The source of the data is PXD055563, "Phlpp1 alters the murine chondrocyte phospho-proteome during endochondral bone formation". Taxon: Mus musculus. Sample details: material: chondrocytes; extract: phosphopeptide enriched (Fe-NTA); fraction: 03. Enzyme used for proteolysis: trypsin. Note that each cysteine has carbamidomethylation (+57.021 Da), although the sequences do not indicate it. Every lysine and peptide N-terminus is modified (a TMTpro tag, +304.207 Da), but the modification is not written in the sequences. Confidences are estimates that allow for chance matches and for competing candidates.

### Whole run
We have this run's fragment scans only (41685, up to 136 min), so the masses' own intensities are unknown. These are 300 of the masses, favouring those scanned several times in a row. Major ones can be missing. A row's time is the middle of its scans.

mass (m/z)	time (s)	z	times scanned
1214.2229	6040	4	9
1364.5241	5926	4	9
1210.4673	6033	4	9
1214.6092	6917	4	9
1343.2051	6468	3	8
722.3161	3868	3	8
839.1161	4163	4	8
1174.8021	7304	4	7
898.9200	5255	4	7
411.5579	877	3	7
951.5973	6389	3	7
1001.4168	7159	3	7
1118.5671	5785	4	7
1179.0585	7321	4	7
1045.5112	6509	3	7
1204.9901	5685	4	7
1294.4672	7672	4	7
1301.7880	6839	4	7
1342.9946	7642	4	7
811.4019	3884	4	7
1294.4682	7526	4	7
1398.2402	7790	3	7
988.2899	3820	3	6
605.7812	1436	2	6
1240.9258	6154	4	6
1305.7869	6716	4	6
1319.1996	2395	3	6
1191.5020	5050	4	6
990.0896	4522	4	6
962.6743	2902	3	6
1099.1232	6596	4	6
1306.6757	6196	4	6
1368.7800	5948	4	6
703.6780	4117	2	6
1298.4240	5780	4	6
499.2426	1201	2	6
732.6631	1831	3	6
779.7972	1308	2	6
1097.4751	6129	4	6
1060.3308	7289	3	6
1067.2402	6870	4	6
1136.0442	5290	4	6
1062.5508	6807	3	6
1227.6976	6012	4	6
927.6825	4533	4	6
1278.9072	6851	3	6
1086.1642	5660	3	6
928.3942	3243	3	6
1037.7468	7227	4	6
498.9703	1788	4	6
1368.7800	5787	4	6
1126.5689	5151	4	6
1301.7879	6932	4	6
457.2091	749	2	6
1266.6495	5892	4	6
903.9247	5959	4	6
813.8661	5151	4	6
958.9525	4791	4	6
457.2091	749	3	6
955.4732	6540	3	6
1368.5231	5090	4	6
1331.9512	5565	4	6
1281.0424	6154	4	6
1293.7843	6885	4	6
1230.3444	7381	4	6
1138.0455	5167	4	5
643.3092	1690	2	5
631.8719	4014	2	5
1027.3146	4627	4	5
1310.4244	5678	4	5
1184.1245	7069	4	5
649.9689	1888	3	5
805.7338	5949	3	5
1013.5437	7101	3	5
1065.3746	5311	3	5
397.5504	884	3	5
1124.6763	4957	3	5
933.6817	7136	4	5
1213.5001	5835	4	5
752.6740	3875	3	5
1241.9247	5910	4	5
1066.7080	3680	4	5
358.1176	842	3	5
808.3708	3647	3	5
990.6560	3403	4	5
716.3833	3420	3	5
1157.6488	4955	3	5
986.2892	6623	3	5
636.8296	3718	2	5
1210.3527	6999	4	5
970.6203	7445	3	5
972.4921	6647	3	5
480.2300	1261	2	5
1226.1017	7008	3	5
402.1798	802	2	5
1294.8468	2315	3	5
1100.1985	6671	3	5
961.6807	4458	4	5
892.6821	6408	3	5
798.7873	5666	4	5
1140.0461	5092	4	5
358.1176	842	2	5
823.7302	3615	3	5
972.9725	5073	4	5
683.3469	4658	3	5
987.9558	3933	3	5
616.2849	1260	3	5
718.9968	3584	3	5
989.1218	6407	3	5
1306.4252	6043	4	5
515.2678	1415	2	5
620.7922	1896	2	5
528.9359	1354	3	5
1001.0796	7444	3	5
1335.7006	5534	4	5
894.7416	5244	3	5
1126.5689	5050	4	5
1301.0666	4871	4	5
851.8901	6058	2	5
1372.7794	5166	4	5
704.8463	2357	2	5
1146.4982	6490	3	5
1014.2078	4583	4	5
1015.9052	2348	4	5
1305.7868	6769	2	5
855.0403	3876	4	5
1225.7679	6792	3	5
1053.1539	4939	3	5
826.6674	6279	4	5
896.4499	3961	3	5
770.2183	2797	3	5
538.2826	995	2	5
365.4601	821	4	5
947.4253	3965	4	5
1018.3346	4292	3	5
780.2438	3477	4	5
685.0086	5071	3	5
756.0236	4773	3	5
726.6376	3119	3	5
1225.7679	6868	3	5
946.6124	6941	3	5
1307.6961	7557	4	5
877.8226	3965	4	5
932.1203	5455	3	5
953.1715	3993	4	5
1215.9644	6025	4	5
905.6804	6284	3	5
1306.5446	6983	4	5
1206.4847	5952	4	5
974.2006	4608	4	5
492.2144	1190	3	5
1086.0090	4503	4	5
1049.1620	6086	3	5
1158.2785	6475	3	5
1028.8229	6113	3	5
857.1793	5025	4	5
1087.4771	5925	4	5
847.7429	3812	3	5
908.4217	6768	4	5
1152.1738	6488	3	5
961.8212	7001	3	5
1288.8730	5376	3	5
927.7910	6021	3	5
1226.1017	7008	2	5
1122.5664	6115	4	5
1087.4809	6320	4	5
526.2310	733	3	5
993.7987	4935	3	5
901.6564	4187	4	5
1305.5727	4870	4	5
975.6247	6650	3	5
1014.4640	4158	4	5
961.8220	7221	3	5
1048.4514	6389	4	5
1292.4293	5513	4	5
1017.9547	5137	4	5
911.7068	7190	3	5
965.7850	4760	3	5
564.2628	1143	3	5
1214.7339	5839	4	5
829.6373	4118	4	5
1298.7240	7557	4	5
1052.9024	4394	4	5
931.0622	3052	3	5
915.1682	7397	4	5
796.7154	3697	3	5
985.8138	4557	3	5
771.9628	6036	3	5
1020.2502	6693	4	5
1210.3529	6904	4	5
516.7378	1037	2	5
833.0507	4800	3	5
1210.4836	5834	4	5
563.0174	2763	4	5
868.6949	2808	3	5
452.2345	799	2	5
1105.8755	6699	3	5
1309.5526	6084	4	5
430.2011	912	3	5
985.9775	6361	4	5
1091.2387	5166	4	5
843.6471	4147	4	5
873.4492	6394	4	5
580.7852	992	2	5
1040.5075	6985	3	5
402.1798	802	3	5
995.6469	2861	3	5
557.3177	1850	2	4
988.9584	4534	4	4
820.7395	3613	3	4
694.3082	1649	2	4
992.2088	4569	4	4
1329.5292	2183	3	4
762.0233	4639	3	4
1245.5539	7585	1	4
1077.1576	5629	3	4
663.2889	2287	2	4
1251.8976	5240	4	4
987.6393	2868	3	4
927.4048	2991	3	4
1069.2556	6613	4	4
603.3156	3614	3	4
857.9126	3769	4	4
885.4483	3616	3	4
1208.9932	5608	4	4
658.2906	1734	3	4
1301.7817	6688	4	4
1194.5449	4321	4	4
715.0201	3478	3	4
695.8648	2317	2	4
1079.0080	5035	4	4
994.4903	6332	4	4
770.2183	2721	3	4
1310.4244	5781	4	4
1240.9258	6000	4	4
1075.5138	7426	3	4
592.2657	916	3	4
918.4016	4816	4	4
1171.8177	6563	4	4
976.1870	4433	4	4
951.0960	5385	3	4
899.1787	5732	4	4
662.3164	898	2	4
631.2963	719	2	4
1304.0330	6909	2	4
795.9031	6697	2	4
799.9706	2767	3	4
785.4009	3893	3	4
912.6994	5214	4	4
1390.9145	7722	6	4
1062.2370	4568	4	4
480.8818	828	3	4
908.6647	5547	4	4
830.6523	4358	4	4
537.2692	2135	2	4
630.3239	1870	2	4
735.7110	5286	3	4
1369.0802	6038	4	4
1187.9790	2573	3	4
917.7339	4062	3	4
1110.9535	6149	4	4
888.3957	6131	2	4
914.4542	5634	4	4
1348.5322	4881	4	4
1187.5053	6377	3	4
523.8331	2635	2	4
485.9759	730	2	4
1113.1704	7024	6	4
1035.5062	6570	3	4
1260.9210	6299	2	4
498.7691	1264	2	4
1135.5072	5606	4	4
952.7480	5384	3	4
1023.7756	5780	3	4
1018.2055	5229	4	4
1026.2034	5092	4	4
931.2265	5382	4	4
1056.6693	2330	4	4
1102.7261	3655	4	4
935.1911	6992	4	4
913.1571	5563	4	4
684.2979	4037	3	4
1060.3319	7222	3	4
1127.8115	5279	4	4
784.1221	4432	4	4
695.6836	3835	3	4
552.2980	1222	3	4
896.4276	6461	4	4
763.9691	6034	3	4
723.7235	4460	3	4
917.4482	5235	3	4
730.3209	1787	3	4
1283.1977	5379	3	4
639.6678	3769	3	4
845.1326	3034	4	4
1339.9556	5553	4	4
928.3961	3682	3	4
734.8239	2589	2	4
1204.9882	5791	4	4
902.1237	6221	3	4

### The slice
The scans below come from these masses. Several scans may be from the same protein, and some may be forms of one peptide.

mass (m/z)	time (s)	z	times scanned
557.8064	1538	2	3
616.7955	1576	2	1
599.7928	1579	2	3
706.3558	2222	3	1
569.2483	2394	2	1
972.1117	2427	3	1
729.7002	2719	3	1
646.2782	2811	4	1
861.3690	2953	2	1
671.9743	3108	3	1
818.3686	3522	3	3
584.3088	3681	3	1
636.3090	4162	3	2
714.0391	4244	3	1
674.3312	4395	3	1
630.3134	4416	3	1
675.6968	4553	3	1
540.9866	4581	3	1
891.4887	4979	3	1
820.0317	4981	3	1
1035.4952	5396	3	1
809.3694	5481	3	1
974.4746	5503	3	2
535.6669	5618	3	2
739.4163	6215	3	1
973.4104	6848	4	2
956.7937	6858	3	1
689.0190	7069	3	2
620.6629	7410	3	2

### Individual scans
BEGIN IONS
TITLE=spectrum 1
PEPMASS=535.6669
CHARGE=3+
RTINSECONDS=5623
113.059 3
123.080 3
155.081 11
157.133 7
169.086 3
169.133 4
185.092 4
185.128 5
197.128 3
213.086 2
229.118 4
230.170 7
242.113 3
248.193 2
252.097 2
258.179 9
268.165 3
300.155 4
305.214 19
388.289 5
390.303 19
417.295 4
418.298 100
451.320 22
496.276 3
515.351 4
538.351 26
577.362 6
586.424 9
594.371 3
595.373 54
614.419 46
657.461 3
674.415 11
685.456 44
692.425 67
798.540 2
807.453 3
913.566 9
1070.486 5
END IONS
Best match: LPVALDPGSK - confident
From: Dolichyl-diphosphooligosaccharide--protein glycosyltransferase subunit 1 (Rpn1, Q91YQ5)
Ions assigned:
internal PG 155.081
internal AL-CO 157.133
internal PV-CO 169.133
internal DP-CO 185.092
internal AL 185.128
internal PV 197.128
internal DP 213.086
internal LD 229.118
internal PGS 242.113
internal PVA 268.165
internal ALD 300.155
intact tag 305.214
a1 390.303
b1 418.298
y1 451.320
internal PVALD 496.276
b2 515.351
y2 538.351
y3-H2O 577.362
a3 586.424
y3 595.373
b3 614.419
a4 657.461
y4-H2O 674.415
b4 685.456
y4 692.425
b5 798.540
y5 807.453
b6 913.566

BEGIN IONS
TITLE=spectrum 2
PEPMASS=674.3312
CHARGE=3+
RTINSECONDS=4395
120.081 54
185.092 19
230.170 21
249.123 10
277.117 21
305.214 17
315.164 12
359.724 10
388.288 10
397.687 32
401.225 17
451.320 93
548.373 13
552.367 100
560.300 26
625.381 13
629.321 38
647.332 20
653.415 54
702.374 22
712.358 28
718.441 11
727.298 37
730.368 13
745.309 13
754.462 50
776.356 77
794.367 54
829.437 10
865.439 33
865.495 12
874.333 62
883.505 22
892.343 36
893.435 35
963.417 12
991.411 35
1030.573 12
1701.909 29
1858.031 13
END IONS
Best match: GS[Phospho]ESM[Oxidation]VFETTTK - confident
From: Nuclear pore complex protein Nup133 (Nup133, Q8R0G9)
Ions assigned:
immonium F 120.081
internal FE-CO 249.123
internal FE 277.117
intact tag 305.214
y1 451.320
y2 552.367
b3-H3PO4 560.300
b4-H3PO4 647.332
y3 653.415
b4-H2O 727.298
b4 745.309
y4 754.462
b5-H3PO4 794.367
y5-H2O 865.495
b5-H2O 874.333
y5 883.505
b5 892.343
b6-H3PO4 893.435
a6 963.417
b6 991.411
y6 1030.573

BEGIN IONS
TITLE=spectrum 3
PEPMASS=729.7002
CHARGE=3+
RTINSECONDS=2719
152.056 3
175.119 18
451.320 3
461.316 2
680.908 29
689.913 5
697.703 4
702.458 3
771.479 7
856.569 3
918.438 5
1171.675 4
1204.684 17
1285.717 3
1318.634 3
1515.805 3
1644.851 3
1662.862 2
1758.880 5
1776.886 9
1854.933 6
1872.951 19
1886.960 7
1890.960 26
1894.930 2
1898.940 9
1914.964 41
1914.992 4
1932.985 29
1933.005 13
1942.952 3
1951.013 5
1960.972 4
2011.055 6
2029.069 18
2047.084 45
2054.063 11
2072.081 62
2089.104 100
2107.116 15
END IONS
Best match: RLQS[Phospho]IGTENTEENRR - probable
From: Fructose-bisphosphate aldolase A (Aldoa, P05064)
Ions assigned:
y1 175.119
b1 461.316
b3 702.458
b4-H3PO4 771.479
y7 918.438
b8-H3PO4 1171.675
b9-H3PO4 1285.717
y11 1318.634
b11-H3PO4 1515.805
b12-H3PO4 1644.851
b13-H3PO4 1758.880
b14-H3PO4 1914.992

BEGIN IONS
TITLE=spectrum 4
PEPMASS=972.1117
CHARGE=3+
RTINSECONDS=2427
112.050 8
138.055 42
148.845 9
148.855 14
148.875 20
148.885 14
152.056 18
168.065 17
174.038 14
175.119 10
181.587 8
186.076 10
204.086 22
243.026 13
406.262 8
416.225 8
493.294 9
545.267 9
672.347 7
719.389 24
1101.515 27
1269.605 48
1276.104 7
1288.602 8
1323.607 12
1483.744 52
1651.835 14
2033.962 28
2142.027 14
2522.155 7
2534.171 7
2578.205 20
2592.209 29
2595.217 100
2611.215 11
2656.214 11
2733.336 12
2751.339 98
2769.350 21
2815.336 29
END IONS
Best match: TSPEPQRENAS[Phospho]PAPGTTAEEAM[Oxidation]SR - likely; else TSPEPQRENASPAPGTTAEEAM[Oxidation]S[Phospho]R - unlikely; else TSPEPQRENASPAPGTT[Phospho]AEEAM[Oxidation]SR - unlikely; else TSPEPQRENASPAPGT[Phospho]TAEEAM[Oxidation]SR - unlikely
From: Large proline-rich protein BAG6 (Bag6, Q9Z1R2)
Ions assigned under the best match:
y1 175.119
b1 406.262
y4-CH4SO 416.225
b2 493.294
y5-CH4SO 545.267
b9++ 672.347
b4 719.389
y11-CH4SO 1101.515
y13-CH4SO 1269.605
b11-H3PO4 1483.744
b13-H3PO4 1651.835

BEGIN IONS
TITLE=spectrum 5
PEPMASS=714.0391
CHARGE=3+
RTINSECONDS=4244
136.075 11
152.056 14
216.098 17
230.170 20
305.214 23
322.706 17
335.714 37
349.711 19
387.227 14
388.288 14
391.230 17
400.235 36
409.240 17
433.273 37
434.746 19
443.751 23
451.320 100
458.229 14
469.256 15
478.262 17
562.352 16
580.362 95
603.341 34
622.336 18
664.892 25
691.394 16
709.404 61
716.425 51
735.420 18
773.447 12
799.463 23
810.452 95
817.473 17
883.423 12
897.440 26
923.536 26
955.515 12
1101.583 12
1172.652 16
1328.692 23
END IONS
Best match: QTS[Phospho]LTSSQLTEEK - likely; else QT[Phospho]SLTSSQLTEEK - unlikely
From: Angiomotin-like protein 1 (Amotl1, Q9D4H4)
Ions assigned under the best match:
internal SQ 216.098
intact tag 305.214
b1 433.273
y1 451.320
y2-H2O 562.352
y2 580.362
b3-H3PO4 603.341
y3-H2O 691.394
y3 709.404
b4-H3PO4 716.425
y4 810.452
b5-H3PO4 817.473
b5-H2O 897.440
y5 923.536

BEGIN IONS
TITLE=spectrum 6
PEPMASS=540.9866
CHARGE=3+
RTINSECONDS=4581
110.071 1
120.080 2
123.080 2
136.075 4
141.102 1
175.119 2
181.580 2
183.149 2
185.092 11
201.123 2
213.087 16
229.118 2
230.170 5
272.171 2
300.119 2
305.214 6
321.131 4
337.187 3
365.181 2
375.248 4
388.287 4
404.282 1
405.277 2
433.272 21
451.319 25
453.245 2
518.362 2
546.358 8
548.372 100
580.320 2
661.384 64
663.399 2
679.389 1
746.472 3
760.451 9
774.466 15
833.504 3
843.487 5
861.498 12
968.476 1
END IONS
Best match: QLDLSPDPK - confident
From: Collagen alpha-3(VI) chain (Col6a3, E9PWQ3)
Ions assigned:
internal SP 185.092
internal LS 201.123
internal PD 213.087
internal LD 229.118
internal SPD 300.119
intact tag 305.214
a1 405.277
b1 433.272
y1 451.319
a2 518.362
b2 546.358
y2 548.372
b3 661.384
y3 663.399
a4 746.472
y4 760.451
b4 774.466
a5 833.504
b5-H2O 843.487
b5 861.498

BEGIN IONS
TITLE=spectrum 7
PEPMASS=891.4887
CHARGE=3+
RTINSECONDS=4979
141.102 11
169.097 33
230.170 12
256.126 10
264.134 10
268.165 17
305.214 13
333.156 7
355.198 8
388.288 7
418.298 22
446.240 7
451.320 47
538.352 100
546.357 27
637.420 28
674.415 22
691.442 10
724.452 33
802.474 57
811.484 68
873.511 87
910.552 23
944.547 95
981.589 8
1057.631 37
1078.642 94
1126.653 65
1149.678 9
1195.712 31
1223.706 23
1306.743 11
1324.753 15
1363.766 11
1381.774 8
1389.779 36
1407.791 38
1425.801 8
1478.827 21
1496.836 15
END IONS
Best match: LQQQAALS[Phospho]PTTAPAVSSVSK - probable
From: Transcriptional repressor p66-beta (Gatad2b, Q8VHR5)
Ions assigned:
internal AP-CO 141.102
internal AP 169.097
internal PAV 268.165
intact tag 305.214
internal PAVS 355.198
b1 418.298
y1 451.320
y2 538.352
b2 546.357
y3 637.420
b3 674.415
y4 724.452
b4 802.474
y5 811.484
b5 873.511
y6 910.552
b6 944.547
y7 981.589
b7 1057.631
y8 1078.642
b8-H3PO4 1126.653
y9 1149.678
b9-H3PO4 1223.706
b10-H3PO4 1324.753
b11-H3PO4 1425.801
b12-H3PO4 1496.836

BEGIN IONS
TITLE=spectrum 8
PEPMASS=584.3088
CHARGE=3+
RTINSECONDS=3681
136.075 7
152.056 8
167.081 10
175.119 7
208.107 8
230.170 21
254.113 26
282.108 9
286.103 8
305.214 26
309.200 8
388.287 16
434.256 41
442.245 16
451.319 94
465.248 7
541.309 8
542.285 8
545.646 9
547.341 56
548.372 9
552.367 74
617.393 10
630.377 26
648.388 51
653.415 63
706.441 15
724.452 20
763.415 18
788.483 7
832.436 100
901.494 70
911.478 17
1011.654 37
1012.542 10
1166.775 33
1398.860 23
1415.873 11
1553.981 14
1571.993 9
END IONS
Best match: ELTDS[Phospho]PATTK - confident
From: Zinc finger homeobox protein 3 (Zfhx3, Q61329)
Ions assigned:
intact tag 305.214
b1 434.256
y1 451.319
b2 547.341
y2 552.367
b3-H2O 630.377
b3 648.388
y3 653.415
y4-H2O 706.441
y4 724.452
b4 763.415
b5-H3PO4 832.436

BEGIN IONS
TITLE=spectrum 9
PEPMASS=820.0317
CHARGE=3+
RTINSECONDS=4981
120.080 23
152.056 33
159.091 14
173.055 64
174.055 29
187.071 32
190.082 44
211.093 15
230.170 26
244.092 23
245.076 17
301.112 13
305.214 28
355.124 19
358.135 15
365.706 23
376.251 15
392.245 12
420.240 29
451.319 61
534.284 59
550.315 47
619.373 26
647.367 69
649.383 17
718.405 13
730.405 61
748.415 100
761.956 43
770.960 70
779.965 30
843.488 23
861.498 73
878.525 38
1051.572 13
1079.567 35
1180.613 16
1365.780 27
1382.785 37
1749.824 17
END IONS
Best match: DNLTLW[Dioxidation]TSDQQDEEAGEGN - possible
From: 14-3-3 protein eta (Ywhah, P68510), if the peptide is right
Ions assigned:
immonium W 159.091
y2-NH3 173.055
internal GE 187.071
y2 190.082
internal DQ 244.092
internal DE 245.076
y3-H2O 301.112
intact tag 305.214
y4-H2O 358.135
a1 392.245
b1 420.240
b2 534.284
a3 619.373
b3 647.367
b4-H2O 730.405
b4 748.415
b5-H2O 843.488
b5 861.498
a6 1051.572
b6 1079.567
b7 1180.613

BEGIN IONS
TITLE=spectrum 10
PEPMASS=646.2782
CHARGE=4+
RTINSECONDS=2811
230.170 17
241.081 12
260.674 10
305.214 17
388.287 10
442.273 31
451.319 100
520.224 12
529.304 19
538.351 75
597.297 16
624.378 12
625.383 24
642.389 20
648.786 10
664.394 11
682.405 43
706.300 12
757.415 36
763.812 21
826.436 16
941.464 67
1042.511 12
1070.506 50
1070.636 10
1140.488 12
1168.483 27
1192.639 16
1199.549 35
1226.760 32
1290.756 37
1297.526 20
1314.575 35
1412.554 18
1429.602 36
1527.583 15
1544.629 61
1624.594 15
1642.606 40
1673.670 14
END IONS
Best match: HSLDS[Phospho]DEEDDDEEGSSK - confident
From: CD2 antigen cytoplasmic tail-binding protein 2 (Cd2bp2, Q9CWK3)
Ions assigned:
y2-H2O++ 260.674
intact tag 305.214
b1 442.273
y1 451.319
b6++ 520.224
b2 529.304
y2 538.351
b3-H2O 624.378
y3 625.383
b3 642.389
y4-H2O 664.394
y4 682.405
b4 757.415
y11-NH3++ 763.812
b5-H3PO4 826.436
b6-H3PO4 941.464
b7-H3PO4 1070.506
a7 1140.488
b7 1168.483
b8-H3PO4 1199.549
b8 1297.526
b9-H3PO4 1314.575
b9 1412.554
b10-H3PO4 1429.602
b10 1527.583
b11-H3PO4 1544.629
b11-H2O 1624.594
b11 1642.606
b12-H3PO4 1673.670

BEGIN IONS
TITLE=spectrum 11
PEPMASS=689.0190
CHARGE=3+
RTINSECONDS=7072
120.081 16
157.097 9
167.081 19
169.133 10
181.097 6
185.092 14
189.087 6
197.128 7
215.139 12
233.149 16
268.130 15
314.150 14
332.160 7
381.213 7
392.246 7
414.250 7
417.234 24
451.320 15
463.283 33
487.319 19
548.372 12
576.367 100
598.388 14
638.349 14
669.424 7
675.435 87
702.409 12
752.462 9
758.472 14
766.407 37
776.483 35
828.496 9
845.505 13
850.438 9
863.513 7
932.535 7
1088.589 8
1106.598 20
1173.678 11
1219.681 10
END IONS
Best match: SALVTSSS[Phospho]SLPSFPSTL - unlikely; else SALVTSS[Phospho]SSLPSFPSTL - unlikely; else SALVTSSSS[Phospho]LPSFPSTL - unlikely; else SALVTSSSSLPS[Phospho]FPSTL - unlikely
From: ARF GTPase-activating protein GIT2 (Git2, Q9JLQ2)
Ions assigned under the best match:
immonium F 120.081
internal PS-CO 157.097
internal PS-H2O 167.081
internal PS 185.092
internal TS 189.087
y2-H2O 215.139
y2 233.149
internal PSF-H2O 314.150
internal PSF 332.160
b1 392.246
y4 417.234
b2 463.283
a3 548.372
b3 576.367
b4 675.435
b5-H2O 758.472
b5 776.483
b6-H2O 845.505
b6 863.513
b7-H2O 932.535
b9-H3PO4 1106.598
b10-H3PO4 1219.681

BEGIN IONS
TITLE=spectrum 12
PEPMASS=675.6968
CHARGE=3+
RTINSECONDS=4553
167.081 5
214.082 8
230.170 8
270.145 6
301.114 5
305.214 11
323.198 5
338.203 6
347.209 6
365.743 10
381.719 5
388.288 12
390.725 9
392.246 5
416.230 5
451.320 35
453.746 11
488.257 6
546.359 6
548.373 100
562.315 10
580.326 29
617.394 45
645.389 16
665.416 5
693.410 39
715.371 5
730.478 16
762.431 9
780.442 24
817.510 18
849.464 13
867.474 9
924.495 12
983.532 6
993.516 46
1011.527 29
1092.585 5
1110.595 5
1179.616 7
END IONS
Best match: SSTLSSGSVSLS[Phospho]PK - confident
From: T-box transcription factor TBX3 (Tbx3, P70324)
Ions assigned:
intact tag 305.214
y4-H3PO4++ 365.743
b1 392.246
y1 451.320
y2 548.373
b3-H2O 562.315
b3 580.326
y3-H3PO4 617.394
a4 665.416
b4 693.410
y3 715.371
y4-H3PO4 730.478
b5-H2O 762.431
b5 780.442
y5-H3PO4 817.510
b6-H2O 849.464
b6 867.474
b7 924.495
a8 983.532
b8-H2O 993.516
b8 1011.527
b9-H2O 1092.585
b9 1110.595
b10-H2O 1179.616

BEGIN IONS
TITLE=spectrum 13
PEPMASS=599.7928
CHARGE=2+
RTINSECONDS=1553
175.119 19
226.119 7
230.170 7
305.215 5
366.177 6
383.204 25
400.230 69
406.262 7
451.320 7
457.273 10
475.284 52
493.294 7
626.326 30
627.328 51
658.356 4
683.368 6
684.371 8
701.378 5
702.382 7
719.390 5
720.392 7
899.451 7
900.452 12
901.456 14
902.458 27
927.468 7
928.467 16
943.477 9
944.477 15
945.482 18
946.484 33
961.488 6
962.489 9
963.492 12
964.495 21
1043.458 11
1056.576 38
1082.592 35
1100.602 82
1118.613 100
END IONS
Best match: TS[Phospho]PEPQR - confident
From: Large proline-rich protein BAG6 (Bag6, Q9Z1R2)
Ions assigned:
y1 175.119
intact tag 305.215
y3-NH3 383.204
y3 400.230
b1 406.262
b2-H3PO4 475.284
y5 626.326
b4-H3PO4 701.378

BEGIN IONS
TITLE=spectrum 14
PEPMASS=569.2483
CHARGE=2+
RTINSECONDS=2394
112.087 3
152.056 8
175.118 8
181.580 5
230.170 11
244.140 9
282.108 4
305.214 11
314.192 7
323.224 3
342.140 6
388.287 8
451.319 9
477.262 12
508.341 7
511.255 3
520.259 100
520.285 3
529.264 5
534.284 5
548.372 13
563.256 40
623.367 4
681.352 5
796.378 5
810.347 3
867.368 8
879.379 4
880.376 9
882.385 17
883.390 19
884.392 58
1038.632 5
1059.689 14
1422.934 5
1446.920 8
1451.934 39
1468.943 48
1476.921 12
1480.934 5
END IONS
Best match: GDGFDS[Phospho]R - confident
From: SERPINE1 mRNA-binding protein 1 (Serbp1, Q9CY58)
Ions assigned:
immonium R-NH3 112.087
y1 175.118
y2-H3PO4 244.140
intact tag 305.214
b2 477.262
prec-H3PO4++ 520.259
b3 534.284
y5-H3PO4 563.256
b4 681.352
b5 796.378

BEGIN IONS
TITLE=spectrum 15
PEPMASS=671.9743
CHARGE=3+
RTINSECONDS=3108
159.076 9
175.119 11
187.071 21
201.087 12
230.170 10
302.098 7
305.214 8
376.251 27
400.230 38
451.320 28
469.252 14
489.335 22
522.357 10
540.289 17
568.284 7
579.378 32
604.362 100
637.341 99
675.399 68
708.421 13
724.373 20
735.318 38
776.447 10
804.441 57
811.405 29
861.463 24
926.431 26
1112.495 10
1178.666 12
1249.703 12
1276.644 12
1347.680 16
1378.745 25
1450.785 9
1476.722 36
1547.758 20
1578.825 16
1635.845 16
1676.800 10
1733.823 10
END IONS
Best match: ALDAEGEDSSPAS[Phospho]PQR - confident
From: Zinc finger and SCAN domain containing 18 (Zscan18, E9PUD6)
Ions assigned:
internal DA-CO 159.076
y1 175.119
internal DA 187.071
internal AE 201.087
internal GED 302.098
intact tag 305.214
b1 376.251
y3 400.230
y4-H3PO4 469.252
b2 489.335
y5-H3PO4 540.289
b3 604.362
y6-H3PO4 637.341
b4 675.399
y7-H3PO4 724.373
y6 735.318
a5 776.447
b5 804.441
y8-H3PO4 811.405
b6 861.463
y9-H3PO4 926.431
y11-H3PO4 1112.495

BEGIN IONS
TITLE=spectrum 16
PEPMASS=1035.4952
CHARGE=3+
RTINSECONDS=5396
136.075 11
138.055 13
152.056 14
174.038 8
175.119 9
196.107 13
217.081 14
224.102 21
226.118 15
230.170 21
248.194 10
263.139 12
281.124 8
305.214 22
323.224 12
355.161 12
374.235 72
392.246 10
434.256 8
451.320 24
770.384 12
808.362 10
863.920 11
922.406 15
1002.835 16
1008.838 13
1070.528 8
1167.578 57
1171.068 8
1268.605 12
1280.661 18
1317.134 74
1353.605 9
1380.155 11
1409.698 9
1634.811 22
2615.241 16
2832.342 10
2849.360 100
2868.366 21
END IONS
Best match: S[Phospho]PPPGRDESYPQELPNSVSTYRPF - probable
From: Regulation of nuclear pre-mRNA domain-containing protein 2 (Rprd2, Q6NXI6)
Ions assigned:
immonium Y 136.075
y2 263.139
intact tag 305.214
internal PQE 355.161
y6 770.384
b13-H3PO4++ 863.920
prec-H3PO4+++ 1002.835
y9 1070.528
y10 1167.578
y22++ 1268.605
y11 1280.661
y23++ 1317.134
y12 1409.698
y14 1634.811
y23-H2O 2615.241

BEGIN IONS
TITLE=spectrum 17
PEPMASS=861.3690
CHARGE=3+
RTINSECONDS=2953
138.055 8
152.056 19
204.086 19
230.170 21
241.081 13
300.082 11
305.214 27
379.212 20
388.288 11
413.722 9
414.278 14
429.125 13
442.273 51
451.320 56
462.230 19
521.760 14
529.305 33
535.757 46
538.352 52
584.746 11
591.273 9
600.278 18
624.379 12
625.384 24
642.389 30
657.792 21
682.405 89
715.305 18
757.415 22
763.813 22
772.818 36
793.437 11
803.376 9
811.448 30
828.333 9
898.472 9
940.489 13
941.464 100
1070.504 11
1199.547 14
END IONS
The same neutral mass as scan 10, in a different charge state, but 2 min later. Shared peaks include scan 10's b1, b2, b3, b4, y1, y2, y3 and y4.
Best match: HSLDS[Phospho]DEEDDDEEGSSK - confident
From: CD2 antigen cytoplasmic tail-binding protein 2 (Cd2bp2, Q9CWK3)
Ions assigned:
intact tag 305.214
b4++ 379.212
b5-H3PO4++ 413.722
a1 414.278
b1 442.273
y1 451.320
y6-NH3++ 462.230
b2 529.305
b7-H3PO4++ 535.757
y2 538.352
b7++ 584.746
b8-H3PO4++ 600.278
b3-H2O 624.379
y3 625.384
b3 642.389
b9-H3PO4++ 657.792
y4 682.405
b10-H3PO4++ 715.305
b4 757.415
y11-NH3++ 763.813
b11-H3PO4++ 772.818
y5-H2O 793.437
y5 811.448
y6 940.489
b6-H3PO4 941.464
b7-H3PO4 1070.504
b8-H3PO4 1199.547

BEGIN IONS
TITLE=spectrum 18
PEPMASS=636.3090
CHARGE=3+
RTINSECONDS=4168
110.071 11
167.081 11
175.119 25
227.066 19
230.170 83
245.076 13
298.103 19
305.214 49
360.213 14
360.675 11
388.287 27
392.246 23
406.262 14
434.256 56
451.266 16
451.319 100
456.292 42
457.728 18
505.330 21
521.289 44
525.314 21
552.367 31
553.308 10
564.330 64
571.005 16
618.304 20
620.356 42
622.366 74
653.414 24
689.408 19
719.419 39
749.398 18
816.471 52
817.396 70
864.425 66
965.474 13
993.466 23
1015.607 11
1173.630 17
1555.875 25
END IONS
Best match: SLDEDEPPPS[Phospho]PLAR - confident
From: Sterile alpha motif domain-containing protein 14 (Samd14, Q8K070)
Ions assigned:
y1 175.119
internal DE-H2O 227.066
internal DE 245.076
intact tag 305.214
y7-H3PO4++ 360.213
y6++ 360.675
b1 392.246
y4 456.292
y8++ 457.728
b2 505.330
y5-H3PO4 525.314
b3 620.356
y6-H3PO4 622.366
y7-H3PO4 719.419
b4 749.398
y8-H3PO4 816.471
y7 817.396
b5 864.425
a6 965.474
b6 993.466

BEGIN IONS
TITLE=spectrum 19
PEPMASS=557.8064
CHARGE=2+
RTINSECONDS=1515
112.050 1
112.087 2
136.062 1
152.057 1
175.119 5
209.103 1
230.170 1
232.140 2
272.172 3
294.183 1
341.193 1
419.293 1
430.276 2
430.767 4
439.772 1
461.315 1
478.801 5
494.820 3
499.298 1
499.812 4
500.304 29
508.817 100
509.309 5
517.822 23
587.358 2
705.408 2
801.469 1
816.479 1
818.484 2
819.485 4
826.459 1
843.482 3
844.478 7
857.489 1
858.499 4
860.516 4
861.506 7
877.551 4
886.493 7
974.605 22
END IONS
Best match: RGS[Phospho]VVGR - confident
From: Sorting nexin-33 (Snx33, Q4VAA7)
Ions assigned:
immonium R-NH3 112.087
y1 175.119
y2 232.140
y4 430.276
b1 461.315
y5-H3PO4 499.298
prec-H3PO4++ 508.817
b3-H3PO4 587.358

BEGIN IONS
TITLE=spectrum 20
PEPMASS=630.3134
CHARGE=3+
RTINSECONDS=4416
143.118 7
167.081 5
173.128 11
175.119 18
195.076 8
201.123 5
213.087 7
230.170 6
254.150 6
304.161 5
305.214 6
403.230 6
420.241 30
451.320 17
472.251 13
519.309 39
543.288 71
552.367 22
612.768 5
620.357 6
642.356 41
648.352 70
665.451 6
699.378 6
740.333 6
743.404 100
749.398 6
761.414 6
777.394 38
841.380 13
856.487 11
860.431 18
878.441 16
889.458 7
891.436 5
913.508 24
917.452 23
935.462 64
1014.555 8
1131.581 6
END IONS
Best match: DVEETGITVAS[Phospho]VER - confident
From: Zinc finger CCCH domain-containing protein 15 (Zc3h15, Q3TIV5)
Ions assigned:
internal TV-CO 173.128
y1 175.119
internal TV 201.123
y2 304.161
intact tag 305.214
y3 403.230
b1 420.241
y4-H3PO4 472.251
b2 519.309
y5-H3PO4 543.288
a3 620.357
y6-H3PO4 642.356
b3 648.352
y6 740.333
y7-H3PO4 743.404
a4 749.398
b4 777.394
y7 841.380
y8-H3PO4 856.487
b5-H2O 860.431
b5 878.441
y9-H3PO4 913.508
b6-H2O 917.452
b6 935.462
y10-H3PO4 1014.555
b8-H2O 1131.581

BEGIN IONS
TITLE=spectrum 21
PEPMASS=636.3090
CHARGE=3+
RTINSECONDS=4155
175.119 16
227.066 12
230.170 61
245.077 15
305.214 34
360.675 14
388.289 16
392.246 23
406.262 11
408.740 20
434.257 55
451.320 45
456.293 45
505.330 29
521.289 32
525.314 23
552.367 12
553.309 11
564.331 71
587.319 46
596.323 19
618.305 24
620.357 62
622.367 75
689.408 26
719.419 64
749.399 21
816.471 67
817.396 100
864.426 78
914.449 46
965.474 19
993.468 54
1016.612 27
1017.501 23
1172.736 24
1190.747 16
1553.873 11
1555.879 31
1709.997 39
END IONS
The same precursor as scan 18 and at about the same time. The peaks in common include scan 18's b3, b4, b5, b6, y1, y4, y6++ and y7.
Best match: SLDEDEPPPS[Phospho]PLAR - confident
From: Sterile alpha motif domain-containing protein 14 (Samd14, Q8K070)
Ions assigned:
y1 175.119
internal DE-H2O 227.066
internal DE 245.077
intact tag 305.214
y6++ 360.675
b1 392.246
y8-H3PO4++ 408.740
y4 456.293
b2 505.330
y5-H3PO4 525.314
b3 620.357
y6-H3PO4 622.367
y7-H3PO4 719.419
b4 749.399
y8-H3PO4 816.471
y7 817.396
b5 864.426
y8 914.449
a6 965.474
b6 993.468

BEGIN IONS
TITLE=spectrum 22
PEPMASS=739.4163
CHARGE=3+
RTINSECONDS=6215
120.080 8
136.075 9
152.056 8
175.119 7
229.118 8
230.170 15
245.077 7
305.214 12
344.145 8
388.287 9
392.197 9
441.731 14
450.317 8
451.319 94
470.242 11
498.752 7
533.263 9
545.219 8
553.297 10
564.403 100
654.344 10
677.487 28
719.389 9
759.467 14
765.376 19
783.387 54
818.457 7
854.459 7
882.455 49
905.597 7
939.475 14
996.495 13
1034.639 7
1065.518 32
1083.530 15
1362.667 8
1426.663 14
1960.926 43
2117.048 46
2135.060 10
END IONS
Best match: TM[Oxidation]TEVGGSVEDLILK - confident
From: Cathepsin D (Ctsd, P18242)
Ions assigned:
internal EV 229.118
internal ED 245.077
intact tag 305.214
internal VED 344.145
y1 451.319
b2 553.297
y2 564.403
b3 654.344
y3 677.487
b4-CH4SO 719.389
b4-H2O 765.376
b4 783.387
b5-CH4SO 818.457
a5 854.459
b5 882.455
y5 905.597
b6 939.475
b7 996.495
y6 1034.639
b8-H2O 1065.518
b8 1083.530
b11-CH4SO 1362.667
b11 1426.663

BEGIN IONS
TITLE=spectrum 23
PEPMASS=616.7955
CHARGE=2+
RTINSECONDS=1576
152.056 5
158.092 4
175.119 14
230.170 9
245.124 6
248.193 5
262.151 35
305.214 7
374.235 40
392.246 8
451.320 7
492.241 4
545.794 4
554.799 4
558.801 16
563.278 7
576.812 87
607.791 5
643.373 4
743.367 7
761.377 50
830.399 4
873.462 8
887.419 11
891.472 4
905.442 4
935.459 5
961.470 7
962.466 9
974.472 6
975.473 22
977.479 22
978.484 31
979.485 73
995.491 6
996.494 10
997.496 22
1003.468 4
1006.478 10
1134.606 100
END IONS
Best match: S[Phospho]PTATESR - confident
From: Folliculin (Flcn, Q8QZS3)
Ions assigned:
y1-NH3 158.092
y1 175.119
y2-NH3 245.124
y2 262.151
intact tag 305.214
y4 492.241
y5 563.278
prec-H2O++ 607.791
b4-H3PO4 643.373
y7-H2O 743.367
y7 761.377
b6-H3PO4 873.462

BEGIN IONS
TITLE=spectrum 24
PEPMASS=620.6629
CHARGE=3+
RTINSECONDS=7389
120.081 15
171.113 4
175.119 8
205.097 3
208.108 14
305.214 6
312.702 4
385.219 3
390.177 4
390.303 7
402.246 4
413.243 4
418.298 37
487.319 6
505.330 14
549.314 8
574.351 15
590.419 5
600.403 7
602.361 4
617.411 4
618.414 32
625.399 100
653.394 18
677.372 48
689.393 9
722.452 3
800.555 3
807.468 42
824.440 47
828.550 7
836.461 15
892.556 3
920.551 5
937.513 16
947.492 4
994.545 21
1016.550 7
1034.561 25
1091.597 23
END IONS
Best match: LSS[Phospho]PPGLFGAFNIR - confident
From: Regulation of nuclear pre-mRNA domain-containing protein 2 (Rprd2, Q6NXI6)
Ions assigned:
immonium F 120.081
internal GL 171.113
y1 175.119
internal FG 205.097
intact tag 305.214
y3-NH3 385.219
internal GAFN 390.177
a1 390.303
y3 402.246
b1 418.298
b2-H2O 487.319
b2 505.330
y4 549.314
b3-H3PO4 574.351
y6 677.372
y7 824.440
y9 994.545
y10 1091.597
Further peaks fit a co-eluting peptide: ISLPLPTFSSLNLR (3+, m/z 621.37): y5 602.361, b3 618.414, y6 689.393, b5 828.550, y7 836.461, y8 937.513, y9 1034.561

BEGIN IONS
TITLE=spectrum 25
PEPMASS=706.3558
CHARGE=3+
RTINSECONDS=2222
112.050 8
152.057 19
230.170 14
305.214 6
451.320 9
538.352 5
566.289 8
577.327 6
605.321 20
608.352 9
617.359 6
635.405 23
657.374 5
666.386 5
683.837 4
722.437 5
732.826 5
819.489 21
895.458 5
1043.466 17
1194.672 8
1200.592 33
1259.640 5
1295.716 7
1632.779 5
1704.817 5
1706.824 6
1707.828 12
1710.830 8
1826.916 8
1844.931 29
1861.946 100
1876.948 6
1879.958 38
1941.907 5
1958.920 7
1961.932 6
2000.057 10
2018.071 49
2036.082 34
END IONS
Best match: GNEPGSERS[Phospho]PSPSK - probable
From: Regulation of nuclear pre-mRNA domain-containing protein 2 (Rprd2, Q6NXI6)
Ions assigned:
intact tag 305.214
y1 451.320
y2 538.352
b8++ 566.289
a3 577.327
b3 605.321
y3 635.405
y4 722.437
b11-H2O++ 732.826
y5 819.489
b9-H3PO4 1200.592

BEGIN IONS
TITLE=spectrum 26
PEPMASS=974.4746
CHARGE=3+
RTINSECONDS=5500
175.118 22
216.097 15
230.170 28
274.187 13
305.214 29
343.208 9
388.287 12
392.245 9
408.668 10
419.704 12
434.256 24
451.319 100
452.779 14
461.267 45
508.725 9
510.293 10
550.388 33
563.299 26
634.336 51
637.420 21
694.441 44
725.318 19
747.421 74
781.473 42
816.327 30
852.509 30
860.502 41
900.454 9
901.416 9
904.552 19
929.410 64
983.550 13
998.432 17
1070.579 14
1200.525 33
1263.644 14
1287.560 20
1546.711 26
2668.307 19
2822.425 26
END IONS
Best match: SS[Phospho]PCLSTTSQLSSMSMASGSVK - probable
From: Calmodulin-regulated spectrin-associated protein 1 (Camsap1, A2AHC3)
Ions assigned:
internal SQ 216.097
intact tag 305.214
b1 392.245
y1 451.319
b2-H3PO4 461.267
y2 550.388
y3 637.420
y4 694.441
y5 781.473
b4 816.327
y6 852.509
a5 901.416
b5 929.410
y7 983.550
b6-H2O 998.432
y8 1070.579
b8-H2O 1200.525
b9-H2O 1287.560
b11 1546.711

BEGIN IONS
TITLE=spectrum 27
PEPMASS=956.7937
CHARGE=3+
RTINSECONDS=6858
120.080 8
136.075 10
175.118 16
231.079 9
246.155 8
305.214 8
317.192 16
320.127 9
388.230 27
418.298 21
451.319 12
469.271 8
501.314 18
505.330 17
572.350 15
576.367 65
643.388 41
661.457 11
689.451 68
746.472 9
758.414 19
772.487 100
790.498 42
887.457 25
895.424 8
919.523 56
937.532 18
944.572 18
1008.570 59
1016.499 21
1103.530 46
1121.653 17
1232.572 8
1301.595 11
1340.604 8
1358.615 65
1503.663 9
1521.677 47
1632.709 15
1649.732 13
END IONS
Best match: LSAITM[Oxidation]ALQYGS[Phospho]ESEEDAALAAAR - confident
From: Protein polybromo-1 (Pbrm1, Q8BSQ9)
Ions assigned:
immonium Y 136.075
y1 175.118
y2 246.155
intact tag 305.214
y3 317.192
internal TM[Oxidation]A 320.127
y4 388.230
b1 418.298
y5 501.314
b2 505.330
y6 572.350
b3 576.367
y7 643.388
a4 661.457
b4 689.451
y8 758.414
b5-H2O 772.487
b5 790.498
y9 887.457
b6-H2O 919.523
b6 937.532
b7-CH4SO 944.572
b7 1008.570
y10 1016.499
y11 1103.530
b8 1121.653
y12 1232.572
y13-H3PO4 1301.595
y14-H3PO4 1358.615
y15-H3PO4 1521.677
y16-H3PO4 1649.732

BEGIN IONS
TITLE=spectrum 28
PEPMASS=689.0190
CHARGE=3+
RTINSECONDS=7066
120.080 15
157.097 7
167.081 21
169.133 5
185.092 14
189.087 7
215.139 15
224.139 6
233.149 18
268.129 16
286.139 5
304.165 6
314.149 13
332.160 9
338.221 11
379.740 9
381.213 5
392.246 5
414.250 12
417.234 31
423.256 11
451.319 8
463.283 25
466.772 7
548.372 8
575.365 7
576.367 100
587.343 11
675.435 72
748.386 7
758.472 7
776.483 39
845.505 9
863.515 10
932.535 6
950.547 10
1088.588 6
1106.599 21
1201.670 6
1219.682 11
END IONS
Best match: SALVTSSS[Phospho]SLPSFPSTL - possible; else SALVTSSSS[Phospho]LPSFPSTL - unlikely; else SALVTSS[Phospho]SSLPSFPSTL - unlikely
From: ARF GTPase-activating protein GIT2 (Git2, Q9JLQ2)
Ions assigned under the best match:
immonium F 120.080
internal PS-CO 157.097
internal PS-H2O 167.081
internal PS 185.092
internal TS 189.087
y2-H2O 215.139
y2 233.149
internal PST-H2O 268.129
internal PST 286.139
internal PSF-H2O 314.149
internal PSF 332.160
b1 392.246
y4 417.234
b2 463.283
a3 548.372
b3 576.367
b4 675.435
y7 748.386
b5-H2O 758.472
b5 776.483
b6-H2O 845.505
b6 863.515
b7-H2O 932.535
b7 950.547
b9-H3PO4 1106.599
b10-H3PO4 1219.682

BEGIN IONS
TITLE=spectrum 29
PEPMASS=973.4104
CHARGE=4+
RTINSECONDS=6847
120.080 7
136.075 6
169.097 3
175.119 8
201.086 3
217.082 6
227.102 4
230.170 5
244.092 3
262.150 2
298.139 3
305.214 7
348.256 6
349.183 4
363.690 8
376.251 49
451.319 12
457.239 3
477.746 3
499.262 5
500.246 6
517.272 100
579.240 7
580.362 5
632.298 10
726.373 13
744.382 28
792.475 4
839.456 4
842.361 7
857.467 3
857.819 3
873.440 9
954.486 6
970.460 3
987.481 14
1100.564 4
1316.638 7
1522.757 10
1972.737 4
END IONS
Best match: unidentified

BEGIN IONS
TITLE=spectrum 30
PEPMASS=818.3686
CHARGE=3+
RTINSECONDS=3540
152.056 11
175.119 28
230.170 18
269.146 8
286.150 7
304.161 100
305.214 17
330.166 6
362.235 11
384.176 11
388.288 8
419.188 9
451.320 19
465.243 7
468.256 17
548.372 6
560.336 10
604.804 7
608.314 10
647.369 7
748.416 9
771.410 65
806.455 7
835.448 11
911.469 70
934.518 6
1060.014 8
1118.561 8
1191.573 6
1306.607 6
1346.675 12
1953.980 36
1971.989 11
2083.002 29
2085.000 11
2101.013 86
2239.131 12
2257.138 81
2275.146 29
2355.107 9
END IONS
Best match: GPTSTSVDS[Phospho]IDGT[Phospho]PVRDER - confident
From: Regulation of nuclear pre-mRNA domain-containing protein 2 (Rprd2, Q6NXI6)
Ions assigned:
y1 175.119
y2-H2O 286.150
y2 304.161
intact tag 305.214
b1 362.235
y3 419.188
internal PVRD 468.256
b3 560.336
b4 647.369
b5 748.416
y6 771.410
b6 835.448
y8-H3PO4 911.469
b7 934.518
b9-H3PO4 1118.561
b11-H3PO4 1346.675

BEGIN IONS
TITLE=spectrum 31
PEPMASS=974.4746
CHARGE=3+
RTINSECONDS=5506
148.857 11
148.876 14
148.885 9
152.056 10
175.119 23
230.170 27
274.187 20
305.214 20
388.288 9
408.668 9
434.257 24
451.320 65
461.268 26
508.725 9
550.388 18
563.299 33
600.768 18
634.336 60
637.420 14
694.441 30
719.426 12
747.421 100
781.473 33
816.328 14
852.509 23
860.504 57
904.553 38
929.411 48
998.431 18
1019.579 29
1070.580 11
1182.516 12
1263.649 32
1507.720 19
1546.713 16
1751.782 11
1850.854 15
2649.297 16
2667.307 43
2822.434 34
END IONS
Same precursor as scan 26 and at about the same time. Shared peaks include that scan's b11, y1, y2, y3, y4, y5, y6 and y8.
Best match: SS[Phospho]PCLSTTSQLSSMSMASGSVK - likely; else S[Phospho]SPCLSTTSQLSSMSMASGSVK - unlikely
From: Calmodulin-regulated spectrin-associated protein 1 (Camsap1, A2AHC3)
Ions assigned under the best match:
intact tag 305.214
y1 451.320
b2-H3PO4 461.268
y2 550.388
y3 637.420
y4 694.441
y5 781.473
b4 816.328
y6 852.509
b5 929.411
b6-H2O 998.431
y8 1070.580
b11 1546.713

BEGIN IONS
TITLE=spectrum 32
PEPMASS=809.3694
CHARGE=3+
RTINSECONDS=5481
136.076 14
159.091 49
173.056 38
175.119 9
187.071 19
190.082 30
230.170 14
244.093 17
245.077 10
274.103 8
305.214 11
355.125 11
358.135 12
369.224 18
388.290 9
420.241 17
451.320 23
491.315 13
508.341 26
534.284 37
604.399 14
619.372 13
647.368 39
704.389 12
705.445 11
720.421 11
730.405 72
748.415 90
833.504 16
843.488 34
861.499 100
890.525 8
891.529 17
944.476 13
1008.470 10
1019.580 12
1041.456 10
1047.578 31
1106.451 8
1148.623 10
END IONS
Best match: DNLTLWTSDQQDEEAGEGN - probable
From: 14-3-3 protein eta (Ywhah, P68510)
Ions assigned:
immonium W 159.091
y2-NH3 173.056
internal GE 187.071
y2 190.082
internal DQ 244.093
internal DE 245.077
intact tag 305.214
y4-H2O 358.135
b1 420.241
b2 534.284
a3 619.372
b3 647.368
a4 720.421
b4-H2O 730.405
b4 748.415
a5 833.504
b5-H2O 843.488
b5 861.499
a6 1019.580
b6 1047.578
b7 1148.623

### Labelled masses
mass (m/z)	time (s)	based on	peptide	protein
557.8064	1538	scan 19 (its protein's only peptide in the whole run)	RGS[Phospho]VVGR	Snx33 (rests on one peptide)
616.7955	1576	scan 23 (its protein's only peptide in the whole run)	S[Phospho]PTATESR	Flcn (rests on one peptide)
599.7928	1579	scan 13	TS[Phospho]PEPQR	Bag6
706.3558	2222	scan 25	GNEPGSERS[Phospho]PSPSK	Rprd2
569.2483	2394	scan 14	GDGFDS[Phospho]R	Serbp1
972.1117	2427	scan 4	TSPEPQRENAS[Phospho]PAPGTTAEEAM[Oxidation]SR (site uncertain)	Bag6
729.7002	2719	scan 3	RLQS[Phospho]IGTENTEENRR	Aldoa
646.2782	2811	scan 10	HSLDS[Phospho]DEEDDDEEGSSK	Cd2bp2
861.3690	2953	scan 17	HSLDS[Phospho]DEEDDDEEGSSK	Cd2bp2
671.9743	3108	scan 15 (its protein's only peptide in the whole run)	ALDAEGEDSSPAS[Phospho]PQR	Zscan18 (rests on one peptide)
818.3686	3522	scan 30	GPTSTSVDS[Phospho]IDGT[Phospho]PVRDER	Rprd2
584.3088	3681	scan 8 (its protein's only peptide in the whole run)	ELTDS[Phospho]PATTK	Zfhx3 (rests on one peptide)
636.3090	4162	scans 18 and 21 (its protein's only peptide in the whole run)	SLDEDEPPPS[Phospho]PLAR	Samd14 (rests on one peptide)
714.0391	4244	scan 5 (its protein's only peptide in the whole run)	QTS[Phospho]LTSSQLTEEK (site uncertain)	Amotl1 (rests on one peptide)
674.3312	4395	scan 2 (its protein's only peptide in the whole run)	GS[Phospho]ESM[Oxidation]VFETTTK	Nup133 (rests on one peptide)
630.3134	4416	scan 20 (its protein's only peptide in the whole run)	DVEETGITVAS[Phospho]VER	Zc3h15 (rests on one peptide)
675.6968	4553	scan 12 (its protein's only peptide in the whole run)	SSTLSSGSVSLS[Phospho]PK	Tbx3 (rests on one peptide)
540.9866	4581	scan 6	QLDLSPDPK	Col6a3
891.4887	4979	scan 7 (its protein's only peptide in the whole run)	LQQQAALS[Phospho]PTTAPAVSSVSK	Gatad2b (rests on one peptide)
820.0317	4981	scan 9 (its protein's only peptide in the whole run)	DNLTLW[Dioxidation]TSDQQDEEAGEGN (only a guess)	Ywhah, if the peptide is right (rests on one peptide)
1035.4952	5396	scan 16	S[Phospho]PPPGRDESYPQELPNSVSTYRPF	Rprd2
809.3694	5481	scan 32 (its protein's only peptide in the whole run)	DNLTLWTSDQQDEEAGEGN	Ywhah (rests on one peptide)
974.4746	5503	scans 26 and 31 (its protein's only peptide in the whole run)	SS[Phospho]PCLSTTSQLSSMSMASGSVK	Camsap1 (rests on one peptide)
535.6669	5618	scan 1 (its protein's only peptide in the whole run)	LPVALDPGSK	Rpn1 (rests on one peptide)
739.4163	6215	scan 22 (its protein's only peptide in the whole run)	TM[Oxidation]TEVGGSVEDLILK	Ctsd (rests on one peptide)
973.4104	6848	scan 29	unlabelled	-
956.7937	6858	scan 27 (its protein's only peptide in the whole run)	LSAITM[Oxidation]ALQYGS[Phospho]ESEEDAALAAAR	Pbrm1 (rests on one peptide)
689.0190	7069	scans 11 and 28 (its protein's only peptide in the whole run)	SALVTSSS[Phospho]SLPSFPSTL (site uncertain)	Git2 (rests on one peptide)
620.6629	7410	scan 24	LSS[Phospho]PPGLFGAFNIR	Rprd2

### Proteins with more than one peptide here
- Scans 4 and 13: 2 peptides of Large proline-rich protein BAG6 (Bag6, Q9Z1R2). These scans cover residues 985-1008 of its 1154 residues.
- Scans 16, 24, 25 and 30: 4 peptides of Regulation of nuclear pre-mRNA domain-containing protein 2 (Rprd2, Q6NXI6). These scans cover residues 730-748, 788-811 and 925-952 of its 1469 residues.